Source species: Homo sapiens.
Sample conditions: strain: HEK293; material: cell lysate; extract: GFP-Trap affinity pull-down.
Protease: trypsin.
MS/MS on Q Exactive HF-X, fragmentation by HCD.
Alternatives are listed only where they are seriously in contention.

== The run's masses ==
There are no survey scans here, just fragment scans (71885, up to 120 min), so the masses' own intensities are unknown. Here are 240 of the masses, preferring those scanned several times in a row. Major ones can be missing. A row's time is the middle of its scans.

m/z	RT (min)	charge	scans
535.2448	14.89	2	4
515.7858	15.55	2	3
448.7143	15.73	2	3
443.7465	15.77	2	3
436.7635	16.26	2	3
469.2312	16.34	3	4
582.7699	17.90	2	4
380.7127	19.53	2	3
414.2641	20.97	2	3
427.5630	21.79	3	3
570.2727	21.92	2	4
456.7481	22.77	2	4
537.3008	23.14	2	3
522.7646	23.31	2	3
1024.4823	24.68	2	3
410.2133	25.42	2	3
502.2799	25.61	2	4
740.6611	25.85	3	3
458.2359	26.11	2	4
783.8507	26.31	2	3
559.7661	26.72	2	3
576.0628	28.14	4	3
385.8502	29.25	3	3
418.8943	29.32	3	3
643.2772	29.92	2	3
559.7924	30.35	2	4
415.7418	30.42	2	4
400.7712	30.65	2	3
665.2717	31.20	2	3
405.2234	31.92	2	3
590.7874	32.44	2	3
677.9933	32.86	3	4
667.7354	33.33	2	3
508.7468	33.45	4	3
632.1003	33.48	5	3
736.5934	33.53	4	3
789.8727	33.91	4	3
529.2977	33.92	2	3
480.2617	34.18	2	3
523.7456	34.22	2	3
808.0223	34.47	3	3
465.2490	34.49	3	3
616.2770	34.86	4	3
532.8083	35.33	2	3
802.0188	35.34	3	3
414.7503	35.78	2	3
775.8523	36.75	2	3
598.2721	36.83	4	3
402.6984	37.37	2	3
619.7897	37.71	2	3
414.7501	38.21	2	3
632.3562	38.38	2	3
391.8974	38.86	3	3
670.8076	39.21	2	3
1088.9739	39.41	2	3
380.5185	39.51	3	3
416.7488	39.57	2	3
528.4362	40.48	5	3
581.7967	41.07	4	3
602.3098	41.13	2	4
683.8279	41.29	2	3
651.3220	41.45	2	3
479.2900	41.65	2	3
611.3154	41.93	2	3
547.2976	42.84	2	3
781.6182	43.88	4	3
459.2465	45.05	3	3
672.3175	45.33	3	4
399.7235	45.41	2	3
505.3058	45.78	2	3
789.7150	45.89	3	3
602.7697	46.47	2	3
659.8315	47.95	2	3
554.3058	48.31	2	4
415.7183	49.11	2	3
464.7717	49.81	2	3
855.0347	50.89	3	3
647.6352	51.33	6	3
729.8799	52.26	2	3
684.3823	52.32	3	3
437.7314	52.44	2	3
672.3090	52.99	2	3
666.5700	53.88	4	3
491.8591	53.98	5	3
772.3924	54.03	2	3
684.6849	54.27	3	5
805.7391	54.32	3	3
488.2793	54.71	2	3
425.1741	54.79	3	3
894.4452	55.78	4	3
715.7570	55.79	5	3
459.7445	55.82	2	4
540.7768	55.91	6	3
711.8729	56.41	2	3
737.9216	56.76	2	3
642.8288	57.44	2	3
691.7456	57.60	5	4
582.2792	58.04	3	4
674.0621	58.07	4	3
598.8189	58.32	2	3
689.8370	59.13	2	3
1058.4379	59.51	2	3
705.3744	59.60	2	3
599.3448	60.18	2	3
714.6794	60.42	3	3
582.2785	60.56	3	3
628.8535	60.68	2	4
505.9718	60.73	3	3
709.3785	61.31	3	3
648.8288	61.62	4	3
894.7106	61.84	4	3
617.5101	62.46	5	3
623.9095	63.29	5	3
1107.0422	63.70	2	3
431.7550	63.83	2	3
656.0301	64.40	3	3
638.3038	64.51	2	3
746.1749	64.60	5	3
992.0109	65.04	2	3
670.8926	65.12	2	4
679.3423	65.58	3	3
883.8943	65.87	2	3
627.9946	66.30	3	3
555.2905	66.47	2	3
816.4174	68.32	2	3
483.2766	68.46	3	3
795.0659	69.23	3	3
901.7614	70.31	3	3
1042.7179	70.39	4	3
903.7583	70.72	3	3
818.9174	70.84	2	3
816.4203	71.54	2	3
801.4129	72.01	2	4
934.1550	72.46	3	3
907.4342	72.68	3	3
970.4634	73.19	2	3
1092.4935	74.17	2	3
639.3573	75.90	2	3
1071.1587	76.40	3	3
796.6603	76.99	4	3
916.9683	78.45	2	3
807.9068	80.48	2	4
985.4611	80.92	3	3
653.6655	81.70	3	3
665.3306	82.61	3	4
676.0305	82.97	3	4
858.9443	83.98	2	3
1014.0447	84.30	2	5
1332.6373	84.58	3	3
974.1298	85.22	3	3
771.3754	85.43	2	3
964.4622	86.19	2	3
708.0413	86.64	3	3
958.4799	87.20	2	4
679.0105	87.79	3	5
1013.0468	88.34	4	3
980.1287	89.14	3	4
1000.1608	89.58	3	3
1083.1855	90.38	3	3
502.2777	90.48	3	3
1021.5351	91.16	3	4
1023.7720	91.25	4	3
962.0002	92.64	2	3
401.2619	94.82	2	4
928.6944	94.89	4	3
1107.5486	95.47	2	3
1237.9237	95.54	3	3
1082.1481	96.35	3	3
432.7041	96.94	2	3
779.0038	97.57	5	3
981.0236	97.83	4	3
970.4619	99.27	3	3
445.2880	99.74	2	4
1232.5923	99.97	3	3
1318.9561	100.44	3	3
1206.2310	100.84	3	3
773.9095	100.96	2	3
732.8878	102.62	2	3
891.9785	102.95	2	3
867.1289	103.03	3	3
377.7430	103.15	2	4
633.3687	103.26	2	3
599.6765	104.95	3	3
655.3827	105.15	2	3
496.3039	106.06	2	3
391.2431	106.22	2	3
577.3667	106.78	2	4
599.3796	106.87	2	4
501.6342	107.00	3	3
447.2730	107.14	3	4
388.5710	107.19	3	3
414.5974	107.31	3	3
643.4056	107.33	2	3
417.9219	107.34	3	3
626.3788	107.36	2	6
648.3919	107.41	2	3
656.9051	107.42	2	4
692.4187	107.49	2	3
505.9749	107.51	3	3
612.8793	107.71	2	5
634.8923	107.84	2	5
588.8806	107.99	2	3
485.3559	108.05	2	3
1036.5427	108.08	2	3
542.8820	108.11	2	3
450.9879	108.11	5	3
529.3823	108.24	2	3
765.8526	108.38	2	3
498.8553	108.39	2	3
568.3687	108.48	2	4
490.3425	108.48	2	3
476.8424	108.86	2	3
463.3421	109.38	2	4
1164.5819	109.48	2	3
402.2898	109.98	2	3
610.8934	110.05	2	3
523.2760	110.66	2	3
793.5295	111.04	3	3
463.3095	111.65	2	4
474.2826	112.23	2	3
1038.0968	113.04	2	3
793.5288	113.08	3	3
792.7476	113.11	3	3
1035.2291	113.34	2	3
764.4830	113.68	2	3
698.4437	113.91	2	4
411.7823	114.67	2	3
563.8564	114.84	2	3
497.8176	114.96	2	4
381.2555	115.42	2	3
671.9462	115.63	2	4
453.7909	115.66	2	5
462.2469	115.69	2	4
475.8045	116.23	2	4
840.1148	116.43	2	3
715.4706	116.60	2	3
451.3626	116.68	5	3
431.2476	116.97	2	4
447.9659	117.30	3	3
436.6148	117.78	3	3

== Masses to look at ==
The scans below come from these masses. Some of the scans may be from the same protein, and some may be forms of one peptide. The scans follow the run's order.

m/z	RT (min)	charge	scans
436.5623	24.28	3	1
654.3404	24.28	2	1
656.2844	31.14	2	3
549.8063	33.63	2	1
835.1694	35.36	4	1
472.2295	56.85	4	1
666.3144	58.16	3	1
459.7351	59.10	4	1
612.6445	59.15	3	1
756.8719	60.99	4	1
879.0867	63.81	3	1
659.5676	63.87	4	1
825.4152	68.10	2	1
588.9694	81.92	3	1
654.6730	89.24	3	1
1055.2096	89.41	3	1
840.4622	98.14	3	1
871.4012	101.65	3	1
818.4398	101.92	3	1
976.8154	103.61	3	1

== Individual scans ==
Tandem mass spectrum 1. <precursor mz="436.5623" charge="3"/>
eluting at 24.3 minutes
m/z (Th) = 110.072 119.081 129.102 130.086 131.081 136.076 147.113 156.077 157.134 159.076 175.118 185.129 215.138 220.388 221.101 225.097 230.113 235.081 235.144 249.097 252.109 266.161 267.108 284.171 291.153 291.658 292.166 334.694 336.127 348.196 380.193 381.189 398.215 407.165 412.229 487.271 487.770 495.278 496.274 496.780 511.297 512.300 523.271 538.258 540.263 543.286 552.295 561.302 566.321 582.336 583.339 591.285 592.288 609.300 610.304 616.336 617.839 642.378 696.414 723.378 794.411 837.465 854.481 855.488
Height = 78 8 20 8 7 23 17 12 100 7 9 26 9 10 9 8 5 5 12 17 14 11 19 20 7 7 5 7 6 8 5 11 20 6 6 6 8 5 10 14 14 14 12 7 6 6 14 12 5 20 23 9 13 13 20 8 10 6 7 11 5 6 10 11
What each peak is: y1 = 175.118, y4++ = 266.161, y5++ = 334.694, y8++ = 523.271, a2 = 235.144, a3 = 398.215, imm. H = 110.072, imm. Y = 136.076
Leading candidate: VYYVDHVEKR (90%)
Protein: E3 ubiquitin-protein ligase Itchy homolog (ITCH, Q96J02)

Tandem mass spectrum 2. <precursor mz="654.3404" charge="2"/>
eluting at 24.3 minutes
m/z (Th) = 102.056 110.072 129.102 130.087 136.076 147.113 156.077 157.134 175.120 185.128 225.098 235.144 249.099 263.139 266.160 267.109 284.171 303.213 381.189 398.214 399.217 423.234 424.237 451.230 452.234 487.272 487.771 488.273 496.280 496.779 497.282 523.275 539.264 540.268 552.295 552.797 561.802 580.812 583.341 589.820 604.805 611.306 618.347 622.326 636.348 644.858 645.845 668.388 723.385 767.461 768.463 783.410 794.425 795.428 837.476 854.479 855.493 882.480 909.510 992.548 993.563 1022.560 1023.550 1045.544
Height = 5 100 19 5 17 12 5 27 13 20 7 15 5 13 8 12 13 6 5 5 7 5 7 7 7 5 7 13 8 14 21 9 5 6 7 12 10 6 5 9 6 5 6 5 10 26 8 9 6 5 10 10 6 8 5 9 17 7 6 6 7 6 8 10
What each peak is: y1 = 175.120, y2 = 303.213, y5 = 668.388, y6 = 783.410, y7 = 882.480, y8 = 1045.544, y8++ = 523.275, y9++ = 604.805, b2 = 263.139, a2 = 235.144, int. VDHV = 451.230, imm. E = 102.056, imm. H = 110.072, imm. Y = 136.076
Leading candidate: VYYVDHVEKR (99%)
Protein: E3 ubiquitin-protein ligase Itchy homolog (ITCH, Q96J02)

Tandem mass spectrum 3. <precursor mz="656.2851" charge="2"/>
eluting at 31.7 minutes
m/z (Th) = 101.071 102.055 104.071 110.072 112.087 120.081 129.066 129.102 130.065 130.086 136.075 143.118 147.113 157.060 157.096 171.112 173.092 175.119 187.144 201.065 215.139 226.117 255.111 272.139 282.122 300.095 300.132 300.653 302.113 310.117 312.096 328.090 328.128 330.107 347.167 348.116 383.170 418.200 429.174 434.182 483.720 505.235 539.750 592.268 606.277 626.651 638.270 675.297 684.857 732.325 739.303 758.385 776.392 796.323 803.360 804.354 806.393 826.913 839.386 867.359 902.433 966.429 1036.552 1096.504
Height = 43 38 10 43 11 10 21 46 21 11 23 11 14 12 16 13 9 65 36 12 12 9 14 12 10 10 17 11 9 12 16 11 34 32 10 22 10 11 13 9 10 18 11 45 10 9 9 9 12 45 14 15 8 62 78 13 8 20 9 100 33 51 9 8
What each peak is: no assignments
Leading candidate: unassigned

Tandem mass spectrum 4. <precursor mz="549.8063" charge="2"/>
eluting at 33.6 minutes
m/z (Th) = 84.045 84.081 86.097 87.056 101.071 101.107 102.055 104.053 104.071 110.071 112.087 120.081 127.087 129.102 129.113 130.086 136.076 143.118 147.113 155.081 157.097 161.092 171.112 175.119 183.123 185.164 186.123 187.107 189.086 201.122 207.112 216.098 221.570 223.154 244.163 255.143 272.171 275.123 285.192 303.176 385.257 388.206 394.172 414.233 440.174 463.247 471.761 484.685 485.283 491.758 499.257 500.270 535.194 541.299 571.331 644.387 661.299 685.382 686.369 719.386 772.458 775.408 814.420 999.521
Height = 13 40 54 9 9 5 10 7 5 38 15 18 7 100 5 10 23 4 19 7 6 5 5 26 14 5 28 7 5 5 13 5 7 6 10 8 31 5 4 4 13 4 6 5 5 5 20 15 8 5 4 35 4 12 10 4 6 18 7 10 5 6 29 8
What each peak is: y1 = 175.119, y2 = 272.171, y3 = 385.257, y4 = 571.331, y5 = 685.382, y6 = 814.420, y7++ = 471.761, y8 = 999.521, y8++ = 500.270, b2 = 157.097, b3 = 285.192, b4 = 414.233, y2-NH3 = 255.143, y7-NH3++ = 463.247, y8-NH3++ = 491.758, a2 = 129.102, prec-NH3++ = 541.299, int. GK = 186.123, imm. E-H2O = 84.045, imm. K-NH3 = 84.081, imm. L/I = 86.097, imm. N = 87.056, imm. K = 101.107, imm. E = 102.055, imm. R-NH3 = 112.087, imm. R = 129.113
Leading candidate: VGKENWLPR (99%)
Protein: E3 ubiquitin-protein ligase Itchy homolog (ITCH, Q96J02)

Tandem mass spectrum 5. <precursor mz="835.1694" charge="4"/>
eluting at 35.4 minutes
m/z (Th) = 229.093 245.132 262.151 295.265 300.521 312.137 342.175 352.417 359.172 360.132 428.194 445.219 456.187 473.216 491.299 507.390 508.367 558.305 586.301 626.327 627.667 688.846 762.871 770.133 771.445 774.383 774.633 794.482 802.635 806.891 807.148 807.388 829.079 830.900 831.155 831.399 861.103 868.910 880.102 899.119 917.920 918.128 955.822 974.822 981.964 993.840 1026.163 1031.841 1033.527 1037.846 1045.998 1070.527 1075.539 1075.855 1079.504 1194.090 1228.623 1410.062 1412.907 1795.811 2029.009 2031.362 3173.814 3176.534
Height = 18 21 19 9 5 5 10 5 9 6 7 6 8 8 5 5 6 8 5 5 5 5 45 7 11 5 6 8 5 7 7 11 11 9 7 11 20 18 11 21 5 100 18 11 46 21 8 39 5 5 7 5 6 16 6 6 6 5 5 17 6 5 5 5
What each peak is: y2 = 262.151, y14++ = 762.871, y16++ = 868.910, y18++ = 981.964, y19++ = 1045.998, y22++ = 1194.090, y24+++ = 861.103, y25+++ = 880.102, y26+++ = 899.119, y27+++ = 918.128, y28+++ = 955.822, y29+++ = 974.822, y30+++ = 993.840, y31+++ = 1031.841, y32+++ = 1075.539, b2 = 245.132, b3 = 359.172, b5 = 473.216, b6 = 586.301, b31+++ = 1026.163, b5-NH3 = 456.187, a5 = 445.219, a6 = 558.305, prec-NH3++++ = 830.900, int. NGG = 229.093, int. NGGI = 342.175, int. MNGG = 360.132, int. PPPAK = 491.299, prec-NH3++++ isotope = 831.155, prec-NH3++++ 2nd isotope = 831.399
Leading candidate: IMNGGIGGGPPPAKKPEPDAREEQPTGPPAESR (90%)
Protein: OTU domain-containing protein 7B (OTUD7B, Q6GQQ9)

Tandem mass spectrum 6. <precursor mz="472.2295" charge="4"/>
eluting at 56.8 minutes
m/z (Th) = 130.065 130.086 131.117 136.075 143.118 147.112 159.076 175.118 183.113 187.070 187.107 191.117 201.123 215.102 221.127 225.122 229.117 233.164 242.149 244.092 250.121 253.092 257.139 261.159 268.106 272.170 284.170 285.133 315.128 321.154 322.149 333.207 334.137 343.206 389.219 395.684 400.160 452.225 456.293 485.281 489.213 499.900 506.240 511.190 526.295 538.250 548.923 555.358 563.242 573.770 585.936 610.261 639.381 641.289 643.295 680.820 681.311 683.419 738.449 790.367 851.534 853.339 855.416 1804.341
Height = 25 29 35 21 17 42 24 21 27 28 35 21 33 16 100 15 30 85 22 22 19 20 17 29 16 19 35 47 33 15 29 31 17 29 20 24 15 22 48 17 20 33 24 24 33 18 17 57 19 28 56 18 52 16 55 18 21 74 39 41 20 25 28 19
What each peak is: y1 = 147.112, y2 = 250.121, y4 = 506.240, y5 = 643.295, y5++ = 322.149, y5+++ = 215.102, y6 = 790.367, y6++ = 395.684, y7++ = 452.225, y9++ = 538.250, y10++ = 573.770, y12++ = 680.820, y13+++ = 499.900, y14+++ = 548.923, b2 = 242.149, b3 = 389.219, b5++ = 321.154, y1-NH3 = 130.086, y4-NH3 = 489.213, b2-NH3 = 225.122, int. AGD = 244.092, int. FHD = 400.160
Leading candidate: LQFHDVAGDIFHQQCK (99%)
Protein: Glucose-6-phosphate 1-dehydrogenase (G6PD, P11413)
Apparently also in the isolation window: LFQVLAPR, 2+, precursor 472.29. Ions: y1 = 175.118, b2 = 261.159, y2 = 272.170, y3 = 343.206, y4 = 456.293, y5 = 555.358, y6 = 683.419

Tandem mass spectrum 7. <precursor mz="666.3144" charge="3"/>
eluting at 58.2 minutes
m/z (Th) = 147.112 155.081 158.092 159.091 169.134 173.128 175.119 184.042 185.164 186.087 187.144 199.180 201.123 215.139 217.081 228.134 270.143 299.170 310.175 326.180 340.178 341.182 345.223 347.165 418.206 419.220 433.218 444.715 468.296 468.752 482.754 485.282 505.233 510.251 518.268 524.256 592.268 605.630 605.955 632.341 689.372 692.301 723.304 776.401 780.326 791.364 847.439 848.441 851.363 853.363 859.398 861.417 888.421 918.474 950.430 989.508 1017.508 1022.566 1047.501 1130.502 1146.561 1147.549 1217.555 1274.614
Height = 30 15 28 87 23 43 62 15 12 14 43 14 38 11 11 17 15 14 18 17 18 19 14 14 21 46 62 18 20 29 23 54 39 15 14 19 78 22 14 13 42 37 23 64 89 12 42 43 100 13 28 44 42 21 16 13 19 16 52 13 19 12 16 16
What each peak is: no assignments
Leading candidate: no reliable match
A peptide near this m/z would explain some peaks: NALVSHLDGTTPVCEDIGR, 3+, precursor 666.33. Ions: y1 = 175.119, b2 = 186.087, b3 = 299.170, y3 = 345.223, y6 = 692.301, y8 = 888.421, y11 = 1147.549

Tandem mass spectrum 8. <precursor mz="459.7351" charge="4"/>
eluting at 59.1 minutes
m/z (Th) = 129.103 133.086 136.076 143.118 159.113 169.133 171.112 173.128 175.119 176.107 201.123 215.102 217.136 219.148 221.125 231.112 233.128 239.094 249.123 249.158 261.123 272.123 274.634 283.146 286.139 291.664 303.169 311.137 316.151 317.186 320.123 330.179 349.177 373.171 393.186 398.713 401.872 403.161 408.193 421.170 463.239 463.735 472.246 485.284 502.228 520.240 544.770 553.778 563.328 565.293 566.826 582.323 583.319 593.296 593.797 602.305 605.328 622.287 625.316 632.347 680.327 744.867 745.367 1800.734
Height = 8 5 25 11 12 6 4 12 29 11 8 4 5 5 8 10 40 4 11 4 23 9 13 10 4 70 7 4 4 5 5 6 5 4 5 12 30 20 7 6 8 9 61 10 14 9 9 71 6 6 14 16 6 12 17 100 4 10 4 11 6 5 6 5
What each peak is: y1 = 175.119, y4 = 582.323, y4++ = 291.664, y5++ = 349.177, y6++ = 398.713, y7++ = 472.246, y8++ = 553.778, y9++ = 602.305, y9+++ = 401.872, y12++ = 744.867, b2 = 249.123, b5 = 520.240, y4-NH3 = 565.293, y5-NH3 = 680.327, y7-H2O++ = 463.239, y7-NH3++ = 463.735, y8-H2O++ = 544.770, y9-H2O++ = 593.296, y9-NH3++ = 593.797, b2-H2O = 231.112, b3-H2O = 330.179, b5-H2O = 502.228, a2 = 221.125, int. GI-CO = 143.118, int. GI = 171.112, int. TV-CO = 173.128, int. TV = 201.123, int. VD = 215.102, int. PY-CO = 233.128, int. PY = 261.123, int. VDG = 272.123, int. YF-CO = 283.146, int. DGI = 286.139, int. YF = 311.137, int. TVD = 316.151, int. TVDG = 373.171, int. PYF = 408.193, int. PYFVD = 622.287, imm. Y = 136.076, y12++ isotope = 745.367
Leading candidate: FTVDGIPYFVDHNRR (99%)
Protein: E3 ubiquitin-protein ligase Itchy homolog (ITCH, Q96J02)

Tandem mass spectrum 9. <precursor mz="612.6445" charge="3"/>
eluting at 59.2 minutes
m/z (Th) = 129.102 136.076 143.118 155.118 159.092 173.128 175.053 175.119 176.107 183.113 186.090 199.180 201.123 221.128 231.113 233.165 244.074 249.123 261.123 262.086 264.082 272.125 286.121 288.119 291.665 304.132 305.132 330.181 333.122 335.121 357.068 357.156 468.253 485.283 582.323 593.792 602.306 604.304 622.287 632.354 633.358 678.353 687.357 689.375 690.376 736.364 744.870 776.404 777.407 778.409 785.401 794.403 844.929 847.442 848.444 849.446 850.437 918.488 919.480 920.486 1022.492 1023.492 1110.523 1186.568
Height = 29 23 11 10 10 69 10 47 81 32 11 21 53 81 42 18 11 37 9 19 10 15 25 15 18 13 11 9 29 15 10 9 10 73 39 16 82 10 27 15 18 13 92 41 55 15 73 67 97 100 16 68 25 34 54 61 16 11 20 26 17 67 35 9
Same neutral mass as scan 8, at another charge and at about the same time. Recurring here: that scan's b2, y1, y4, y4++, y9++ and y12++.
What each peak is: y1 = 175.119, y4 = 582.323, y4++ = 291.665, y9++ = 602.306, y11++ = 687.357, y12++ = 744.870, y13++ = 794.403, y14++ = 844.929, b2 = 249.123, y6-H2O = 778.409, y9-NH3 = 1186.568, y9-NH3++ = 593.792, y11-H2O++ = 678.353, y12-NH3++ = 736.364, y13-H2O++ = 785.401, b2-H2O = 231.113, b3-H2O = 330.181, b9-H2O = 1022.492, a2 = 221.128, int. VDG = 272.125, int. PYFVD = 622.287, imm. Y = 136.076
Leading candidate: FTVDGIPYFVDHNRR (99%)
Protein: E3 ubiquitin-protein ligase Itchy homolog (ITCH, Q96J02)

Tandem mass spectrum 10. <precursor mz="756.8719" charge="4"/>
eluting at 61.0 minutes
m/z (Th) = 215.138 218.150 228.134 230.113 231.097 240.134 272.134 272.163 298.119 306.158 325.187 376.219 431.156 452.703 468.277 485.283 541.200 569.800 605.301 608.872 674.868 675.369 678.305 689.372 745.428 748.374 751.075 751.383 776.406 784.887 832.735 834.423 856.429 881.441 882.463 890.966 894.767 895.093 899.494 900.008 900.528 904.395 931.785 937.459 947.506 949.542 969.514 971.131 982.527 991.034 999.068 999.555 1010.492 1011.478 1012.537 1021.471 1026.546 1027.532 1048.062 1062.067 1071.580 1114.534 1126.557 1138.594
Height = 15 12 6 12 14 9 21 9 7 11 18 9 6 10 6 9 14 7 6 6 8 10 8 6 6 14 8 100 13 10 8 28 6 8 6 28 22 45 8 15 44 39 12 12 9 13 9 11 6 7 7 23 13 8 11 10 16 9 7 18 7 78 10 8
What each peak is: y2 = 306.158, y5 = 678.305, y7 = 904.395, y7++ = 452.703, y9 = 1114.534, y19++ = 1126.557, y19+++ = 751.383, y21+++ = 832.735, y22+++ = 894.767, y23+++ = 937.459, y24+++ = 971.131, b2 = 215.138, b3-H2O = 325.187, int. WED = 431.156
Leading candidate: ITQWEDPRSQGQLNEKPLPEGWEMR (90%)
Protein: E3 ubiquitin-protein ligase Itchy homolog (ITCH, Q96J02)

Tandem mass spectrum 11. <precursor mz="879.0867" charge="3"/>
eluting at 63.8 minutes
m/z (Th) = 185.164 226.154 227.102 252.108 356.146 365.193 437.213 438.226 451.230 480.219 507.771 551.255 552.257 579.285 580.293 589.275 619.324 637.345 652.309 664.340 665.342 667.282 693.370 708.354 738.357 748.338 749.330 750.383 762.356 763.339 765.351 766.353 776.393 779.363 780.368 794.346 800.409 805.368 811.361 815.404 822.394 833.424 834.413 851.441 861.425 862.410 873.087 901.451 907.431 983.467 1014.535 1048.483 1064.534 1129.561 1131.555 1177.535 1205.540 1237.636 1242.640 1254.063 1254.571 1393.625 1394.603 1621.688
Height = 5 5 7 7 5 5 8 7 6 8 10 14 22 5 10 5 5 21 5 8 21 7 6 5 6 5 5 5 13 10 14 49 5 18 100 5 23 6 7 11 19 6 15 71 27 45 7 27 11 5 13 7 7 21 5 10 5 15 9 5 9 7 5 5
What each peak is: y5 = 637.345, y6 = 800.409, y7 = 901.451, y7++ = 451.230, y8 = 1014.535, y8++ = 507.771, y9 = 1129.561, y10 = 1242.640, y15++ = 907.431, y20++ = 1205.540, y21++ = 1254.063, b2 = 226.154, b6 = 708.354, b7 = 822.394, b9 = 1048.483, b10 = 1177.535, b10++ = 589.275, b12 = 1393.625, b14 = 1621.688, b14++ = 811.361, b7-NH3 = 805.368, prec-H2O+++ = 873.087, int. PEE = 356.146, y21++ isotope = 1254.571
Leading candidate: KPGMFFNPEESELDLTYGNRYK (99%)
Protein: Glucose-6-phosphate 1-dehydrogenase (G6PD, P11413)

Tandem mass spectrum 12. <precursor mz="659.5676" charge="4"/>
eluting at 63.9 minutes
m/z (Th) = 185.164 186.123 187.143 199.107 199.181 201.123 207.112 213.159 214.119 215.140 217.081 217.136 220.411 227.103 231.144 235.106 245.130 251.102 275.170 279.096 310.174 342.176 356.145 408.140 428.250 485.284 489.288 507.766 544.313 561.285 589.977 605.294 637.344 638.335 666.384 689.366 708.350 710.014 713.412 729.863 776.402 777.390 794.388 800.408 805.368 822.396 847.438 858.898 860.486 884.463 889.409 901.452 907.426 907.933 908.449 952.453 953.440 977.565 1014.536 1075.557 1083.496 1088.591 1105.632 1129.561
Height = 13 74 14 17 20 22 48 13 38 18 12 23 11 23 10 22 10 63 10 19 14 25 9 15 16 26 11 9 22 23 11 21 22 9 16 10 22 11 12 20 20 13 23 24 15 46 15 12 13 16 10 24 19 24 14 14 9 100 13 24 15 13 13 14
The same neutral mass as scan 11, at another charge and at about the same time. Recurring here: that scan's b7, y5, y6, y7, y8, y8++, y9 and y15++.
What each peak is: y2 = 310.174, y5 = 637.344, y6 = 800.408, y7 = 901.452, y8 = 1014.536, y8++ = 507.766, y9 = 1129.561, y12++ = 729.863, y13++ = 794.388, y14++ = 858.898, y15++ = 907.426, y15+++ = 605.294, b5 = 561.285, b6 = 708.350, b7 = 822.396, b7-NH3 = 805.368, int. PEE = 356.145, y15++ isotope = 907.933
Leading candidate: KPGMFFNPEESELDLTYGNRYK (99%)
Protein: Glucose-6-phosphate 1-dehydrogenase (G6PD, P11413)

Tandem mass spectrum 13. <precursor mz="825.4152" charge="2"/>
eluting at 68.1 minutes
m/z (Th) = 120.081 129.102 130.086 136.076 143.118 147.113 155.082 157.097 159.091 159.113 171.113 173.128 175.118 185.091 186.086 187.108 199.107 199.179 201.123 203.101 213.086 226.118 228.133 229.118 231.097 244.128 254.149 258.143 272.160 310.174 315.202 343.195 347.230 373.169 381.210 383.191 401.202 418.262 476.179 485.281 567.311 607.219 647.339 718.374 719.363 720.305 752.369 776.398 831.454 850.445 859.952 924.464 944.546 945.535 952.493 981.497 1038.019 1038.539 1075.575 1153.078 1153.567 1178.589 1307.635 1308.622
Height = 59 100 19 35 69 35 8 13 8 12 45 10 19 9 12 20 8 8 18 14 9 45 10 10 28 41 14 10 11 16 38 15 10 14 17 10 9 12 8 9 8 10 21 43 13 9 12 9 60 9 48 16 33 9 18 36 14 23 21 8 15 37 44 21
What each peak is: y1 = 147.113, y3 = 347.230, y4 = 418.262, y6 = 647.339, y7 = 718.374, y8 = 831.454, y9 = 944.546, y10 = 1075.575, y11 = 1178.589, y12 = 1307.635, b2 = 187.108, b3 = 244.128, b4 = 343.195, y1-H2O = 129.102, y1-NH3 = 130.086, b3-H2O = 226.118, a2 = 159.113, a4 = 315.202, int. SGVE = 373.169
Leading candidate: VSGVECMIIANDATVK (99%)
Protein: Methylcrotonoyl-CoA carboxylase beta chain, mitochondrial (MCCC2, Q9HCC0)
Apparently also in the isolation window: AVTELNEPLSNEDRNLLSVAYK, 3+, precursor 825.76. Ions: b2 = 171.113, b3 = 272.160, y2 = 310.174, y3 = 381.210, b4 = 401.202, y5 = 567.311

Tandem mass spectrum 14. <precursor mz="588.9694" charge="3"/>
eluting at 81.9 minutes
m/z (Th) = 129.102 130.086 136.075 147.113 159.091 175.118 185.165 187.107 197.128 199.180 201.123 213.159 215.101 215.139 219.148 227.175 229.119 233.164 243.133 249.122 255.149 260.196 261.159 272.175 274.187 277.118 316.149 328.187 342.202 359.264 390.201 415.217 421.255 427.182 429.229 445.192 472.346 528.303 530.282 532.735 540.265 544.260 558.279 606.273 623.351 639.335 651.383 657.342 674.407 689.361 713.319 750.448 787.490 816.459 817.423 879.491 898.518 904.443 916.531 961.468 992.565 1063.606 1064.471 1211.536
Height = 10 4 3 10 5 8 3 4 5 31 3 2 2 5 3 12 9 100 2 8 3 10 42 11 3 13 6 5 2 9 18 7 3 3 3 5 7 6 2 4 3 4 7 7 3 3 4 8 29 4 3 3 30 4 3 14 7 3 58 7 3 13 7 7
What each peak is: y1 = 175.118, y2 = 274.187, y3 = 421.255, y5 = 689.361, y6 = 817.423, y7 = 904.443, y8 = 961.468, y9 = 1064.471, y9++ = 532.735, y10 = 1211.536, y10++ = 606.273, y12++ = 713.319, b2 = 227.175, a2 = 199.180
Leading candidate: LILDVFCGSQMHFVR (99%)
Protein: Glucose-6-phosphate 1-dehydrogenase (G6PD, P11413)
Apparently also in the isolation window: LFEISDIVIK, 2+, precursor 588.85. Ions: y1 = 147.113, y2 = 260.196, b2 = 261.159, y3 = 359.264, b3 = 390.201, y4 = 472.346, y6 = 674.407, y7 = 787.490, y8 = 916.531, y9 = 1063.606

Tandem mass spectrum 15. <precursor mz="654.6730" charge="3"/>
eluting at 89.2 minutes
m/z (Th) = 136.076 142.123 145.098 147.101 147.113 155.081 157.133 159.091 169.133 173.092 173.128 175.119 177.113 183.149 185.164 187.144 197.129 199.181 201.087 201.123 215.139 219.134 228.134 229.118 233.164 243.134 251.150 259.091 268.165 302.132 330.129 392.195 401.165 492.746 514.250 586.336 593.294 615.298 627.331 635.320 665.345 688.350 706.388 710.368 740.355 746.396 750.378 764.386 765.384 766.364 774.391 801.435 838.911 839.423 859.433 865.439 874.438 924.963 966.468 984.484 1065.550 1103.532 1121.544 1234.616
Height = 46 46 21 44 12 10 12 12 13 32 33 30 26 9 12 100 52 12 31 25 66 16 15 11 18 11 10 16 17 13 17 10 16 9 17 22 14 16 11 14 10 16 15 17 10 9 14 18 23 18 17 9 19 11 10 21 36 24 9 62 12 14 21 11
What each peak is: y2 = 219.134, y5 = 593.294, y8 = 984.484, y8++ = 492.746, y9 = 1121.544, y10 = 1234.616, y13++ = 774.391, y15++ = 874.438, y16++ = 924.963, b2 = 215.139, b6 = 615.298, y2-H2O = 201.123, y8-H2O = 966.468, y9-H2O = 1103.532, y15-H2O++ = 865.439, b2-H2O = 197.129, b3-H2O = 268.165, b7-H2O = 710.368, a2 = 187.144, int. TA-CO = 145.098, int. TA-H2O = 155.081, int. TA = 173.092, int. AE = 201.087, int. LH = 251.150, int. EE = 259.091, int. TAE = 302.132, int. AEE = 330.129, int. PFF = 392.195, int. AEEA = 401.165, int. PFFKD = 635.320
Leading candidate: ITAEEALLHPFFKDMSL (99%)
Protein: Cell division cycle 7-related protein kinase (CDC7, O00311)

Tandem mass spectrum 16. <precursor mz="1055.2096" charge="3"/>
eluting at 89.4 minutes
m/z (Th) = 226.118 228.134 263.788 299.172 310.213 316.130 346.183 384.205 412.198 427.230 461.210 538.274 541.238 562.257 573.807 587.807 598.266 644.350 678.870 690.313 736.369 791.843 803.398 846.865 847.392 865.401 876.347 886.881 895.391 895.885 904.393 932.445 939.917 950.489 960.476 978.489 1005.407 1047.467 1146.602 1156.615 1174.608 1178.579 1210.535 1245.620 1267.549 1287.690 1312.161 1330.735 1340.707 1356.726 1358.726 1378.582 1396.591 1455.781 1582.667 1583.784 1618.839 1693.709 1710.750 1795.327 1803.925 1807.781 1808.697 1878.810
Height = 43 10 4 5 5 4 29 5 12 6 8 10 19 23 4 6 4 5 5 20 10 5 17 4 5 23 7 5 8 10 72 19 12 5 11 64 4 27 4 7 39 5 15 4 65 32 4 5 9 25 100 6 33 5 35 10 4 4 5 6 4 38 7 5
What each peak is: y12 = 1356.726, y12++ = 678.870, y13 = 1455.781, y14 = 1618.839, y17 = 1803.925, y26++ = 1312.161, b2 = 228.134, b3 = 299.172, b4 = 427.230
Leading candidate: NIAQIAVVMGSCTAGGAYVPAMADENIIVRK picked at isotope +1 (60%); or none of these (40%)
Protein: Methylcrotonoyl-CoA carboxylase beta chain, mitochondrial (MCCC2, Q9HCC0), if the peptide is right

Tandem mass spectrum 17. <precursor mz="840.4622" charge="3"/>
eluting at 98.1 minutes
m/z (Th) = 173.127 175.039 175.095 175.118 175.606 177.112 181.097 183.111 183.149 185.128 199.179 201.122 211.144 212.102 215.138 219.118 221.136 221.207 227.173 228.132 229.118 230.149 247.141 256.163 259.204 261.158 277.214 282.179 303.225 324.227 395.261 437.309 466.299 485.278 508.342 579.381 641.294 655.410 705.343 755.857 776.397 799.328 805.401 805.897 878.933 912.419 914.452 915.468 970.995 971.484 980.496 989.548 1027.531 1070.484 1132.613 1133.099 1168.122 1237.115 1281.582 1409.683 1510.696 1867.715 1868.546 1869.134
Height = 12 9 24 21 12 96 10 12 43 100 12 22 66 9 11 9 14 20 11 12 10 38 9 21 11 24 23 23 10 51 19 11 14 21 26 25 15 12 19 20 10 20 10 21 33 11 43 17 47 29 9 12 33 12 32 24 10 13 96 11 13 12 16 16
What each peak is: y1 = 175.118, y7 = 799.328, y8 = 912.419, y10 = 1070.484, y12 = 1281.582, y12++ = 641.294, y13 = 1409.683, y13++ = 705.343, y14++ = 755.857, y15++ = 805.401, y16++ = 878.933, y17++ = 914.452, y18++ = 970.995, y19++ = 1027.531, y21++ = 1132.613, y22++ = 1168.122, b2 = 185.128, b3 = 256.163, b5 = 466.299, b6 = 579.381, int. VT-CO = 173.127, int. VT-H2O = 183.111, int. PL-CO = 183.149, int. LL-CO = 199.179, int. VT = 201.122, int. PL = 211.144, int. PN = 212.102, int. LL = 227.173, int. TK = 230.149, int. FV = 247.141, int. LAP = 282.179, int. PLL = 324.227, int. LAPL = 395.261, int. PLLL = 437.309, int. PLLLAF = 655.410
Leading candidate: ALAPLLLAFVTKPNSALESCSFAR (99%)
Protein: Ran GTPase-activating protein 1 (RANGAP1, P46060)

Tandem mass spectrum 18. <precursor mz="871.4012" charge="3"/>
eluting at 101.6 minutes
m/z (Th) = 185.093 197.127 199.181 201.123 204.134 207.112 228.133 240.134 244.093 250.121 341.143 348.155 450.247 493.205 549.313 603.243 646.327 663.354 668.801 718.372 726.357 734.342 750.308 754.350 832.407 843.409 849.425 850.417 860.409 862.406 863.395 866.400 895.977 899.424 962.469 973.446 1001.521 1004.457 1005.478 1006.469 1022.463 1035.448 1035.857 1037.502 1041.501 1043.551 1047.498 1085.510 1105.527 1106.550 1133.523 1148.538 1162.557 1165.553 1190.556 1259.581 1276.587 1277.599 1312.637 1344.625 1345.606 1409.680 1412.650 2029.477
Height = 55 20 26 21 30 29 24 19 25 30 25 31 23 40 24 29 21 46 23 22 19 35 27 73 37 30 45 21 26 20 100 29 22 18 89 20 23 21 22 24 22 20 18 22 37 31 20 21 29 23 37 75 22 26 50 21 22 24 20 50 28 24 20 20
What each peak is: y2 = 250.121, y4 = 493.205, y6 = 734.342, y7 = 863.395, y8 = 962.469, y9 = 1148.538, y10 = 1276.587, y16++ = 1005.478, y19++ = 1162.557, b5 = 603.243, b6 = 750.308, b11++ = 668.801, y10-NH3 = 1259.581, b14-H2O++ = 866.400, y10 isotope = 1277.599
Leading candidate: [Acetyl]-MDDKAFTKELDQWVEQLNECK (99%)
Protein: Serine/threonine-protein phosphatase 2A catalytic subunit beta isoform (PPP2CB, P62714)

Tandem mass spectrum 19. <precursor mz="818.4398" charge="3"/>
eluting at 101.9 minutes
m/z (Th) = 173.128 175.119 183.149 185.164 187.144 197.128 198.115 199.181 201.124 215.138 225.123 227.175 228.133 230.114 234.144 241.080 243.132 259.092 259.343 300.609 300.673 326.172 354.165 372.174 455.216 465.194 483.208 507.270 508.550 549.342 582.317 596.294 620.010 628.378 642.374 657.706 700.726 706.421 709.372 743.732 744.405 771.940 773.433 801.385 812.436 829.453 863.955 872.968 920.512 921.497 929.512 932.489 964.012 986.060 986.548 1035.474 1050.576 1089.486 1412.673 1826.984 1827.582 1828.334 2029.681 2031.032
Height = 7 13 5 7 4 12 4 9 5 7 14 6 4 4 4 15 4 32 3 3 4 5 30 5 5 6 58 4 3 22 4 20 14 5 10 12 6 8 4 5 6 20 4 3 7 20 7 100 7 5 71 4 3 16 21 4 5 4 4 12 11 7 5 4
What each peak is: y1 = 175.119, y6 = 628.378, y10++ = 549.342, y12++ = 642.374, y13++ = 706.421, y14++ = 771.940, y15++ = 829.453, y16++ = 872.968, y17++ = 929.512, y18++ = 986.060, y19++ = 1050.576, y20+++ = 743.732, b2 = 225.123, b3 = 354.165, b4 = 483.208, b5 = 596.294, b6 = 709.372, y17-H2O++ = 920.512, b4-H2O = 465.194, a2 = 197.128, a3 = 326.172, a4 = 455.216, prec-H2O+++ = 812.436, int. LS-CO = 173.128, int. TI-CO = 187.144, int. LL-CO = 199.181, int. LS = 201.124, int. TI = 215.138, int. LL = 227.175, int. EE-H2O = 241.080, int. LE = 243.132, int. EE = 259.092, int. LEE = 372.174
Leading candidate: [Gln->pyro-Glu]-QLEELLSDMKADVTRLPATIAR (99%)
Protein: Chromodomain-helicase-DNA-binding protein 4 (CHD4, Q14839)

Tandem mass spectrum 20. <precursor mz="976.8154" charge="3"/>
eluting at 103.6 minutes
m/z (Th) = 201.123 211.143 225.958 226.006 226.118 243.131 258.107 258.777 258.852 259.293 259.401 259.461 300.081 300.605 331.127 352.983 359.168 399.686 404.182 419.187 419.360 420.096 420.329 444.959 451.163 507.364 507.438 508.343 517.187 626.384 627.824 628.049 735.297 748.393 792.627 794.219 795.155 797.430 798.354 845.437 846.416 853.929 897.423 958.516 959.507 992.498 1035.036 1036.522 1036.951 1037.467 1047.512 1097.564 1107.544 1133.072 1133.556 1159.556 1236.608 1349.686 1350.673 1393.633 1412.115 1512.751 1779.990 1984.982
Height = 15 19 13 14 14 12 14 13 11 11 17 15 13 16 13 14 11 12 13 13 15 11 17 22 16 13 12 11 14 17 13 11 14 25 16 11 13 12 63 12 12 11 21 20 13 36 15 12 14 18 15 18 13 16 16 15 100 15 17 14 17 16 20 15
What each peak is: y7 = 798.354, y7++ = 399.686, y8 = 897.423, y11 = 1236.608, y12 = 1349.686, y13 = 1512.751, y18++ = 992.498, y20++ = 1097.564, y21++ = 1133.072, b6 = 517.187, b8 = 735.297, int. GEA = 258.107, int. PFGG = 359.168, int. EAFA = 419.187
Leading candidate: DSGGEAFAPIPFGGIYLPLEVPASQCHR (90%)
Protein: OTU domain-containing protein 7B (OTUD7B, Q6GQQ9)

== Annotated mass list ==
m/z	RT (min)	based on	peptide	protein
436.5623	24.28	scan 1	VYYVDHVEKR	ITCH
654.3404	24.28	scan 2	VYYVDHVEKR	ITCH
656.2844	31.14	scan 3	no label	-
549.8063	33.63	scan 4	VGKENWLPR	ITCH
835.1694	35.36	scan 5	IMNGGIGGGPPPAKKPEPDAREEQPTGPPAESR	OTUD7B
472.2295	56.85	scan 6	LQFHDVAGDIFHQQCK	G6PD
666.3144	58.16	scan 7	no label	-
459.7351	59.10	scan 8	FTVDGIPYFVDHNRR	ITCH
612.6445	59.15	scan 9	FTVDGIPYFVDHNRR	ITCH
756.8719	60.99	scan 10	ITQWEDPRSQGQLNEKPLPEGWEMR	ITCH
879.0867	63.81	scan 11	KPGMFFNPEESELDLTYGNRYK	G6PD
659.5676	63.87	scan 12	KPGMFFNPEESELDLTYGNRYK	G6PD
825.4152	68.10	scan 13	VSGVECMIIANDATVK	MCCC2
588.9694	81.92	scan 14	LILDVFCGSQMHFVR	G6PD
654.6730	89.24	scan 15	ITAEEALLHPFFKDMSL	CDC7
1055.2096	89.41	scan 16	NIAQIAVVMGSCTAGGAYVPAMADENIIVRK picked at isotope +1 (uncertain)	MCCC2, if the peptide is right
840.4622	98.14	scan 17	ALAPLLLAFVTKPNSALESCSFAR	RANGAP1
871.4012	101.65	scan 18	[Acetyl]-MDDKAFTKELDQWVEQLNECK	PPP2CB
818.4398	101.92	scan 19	[Gln->pyro-Glu]-QLEELLSDMKADVTRLPATIAR	CHD4
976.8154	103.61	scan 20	DSGGEAFAPIPFGGIYLPLEVPASQCHR	OTUD7B

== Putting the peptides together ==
- Scans 1, 2, 4, 8, 9 and 10: 4 peptides of E3 ubiquitin-protein ligase Itchy homolog (ITCH, Q96J02). These scans cover residues 342-351, 463-502 and 859-867 of its 903 residues.
- Scans 5 and 20: 2 peptides of OTU domain-containing protein 7B (OTUD7B, Q6GQQ9). These scans cover residues 320-347 and 652-684 of its 843 residues.
- Scans 6, 11, 12 and 14: 3 peptides of Glucose-6-phosphate 1-dehydrogenase (G6PD, P11413). These scans cover residues 371-386, 408-429 and 440-454 of its 515 residues.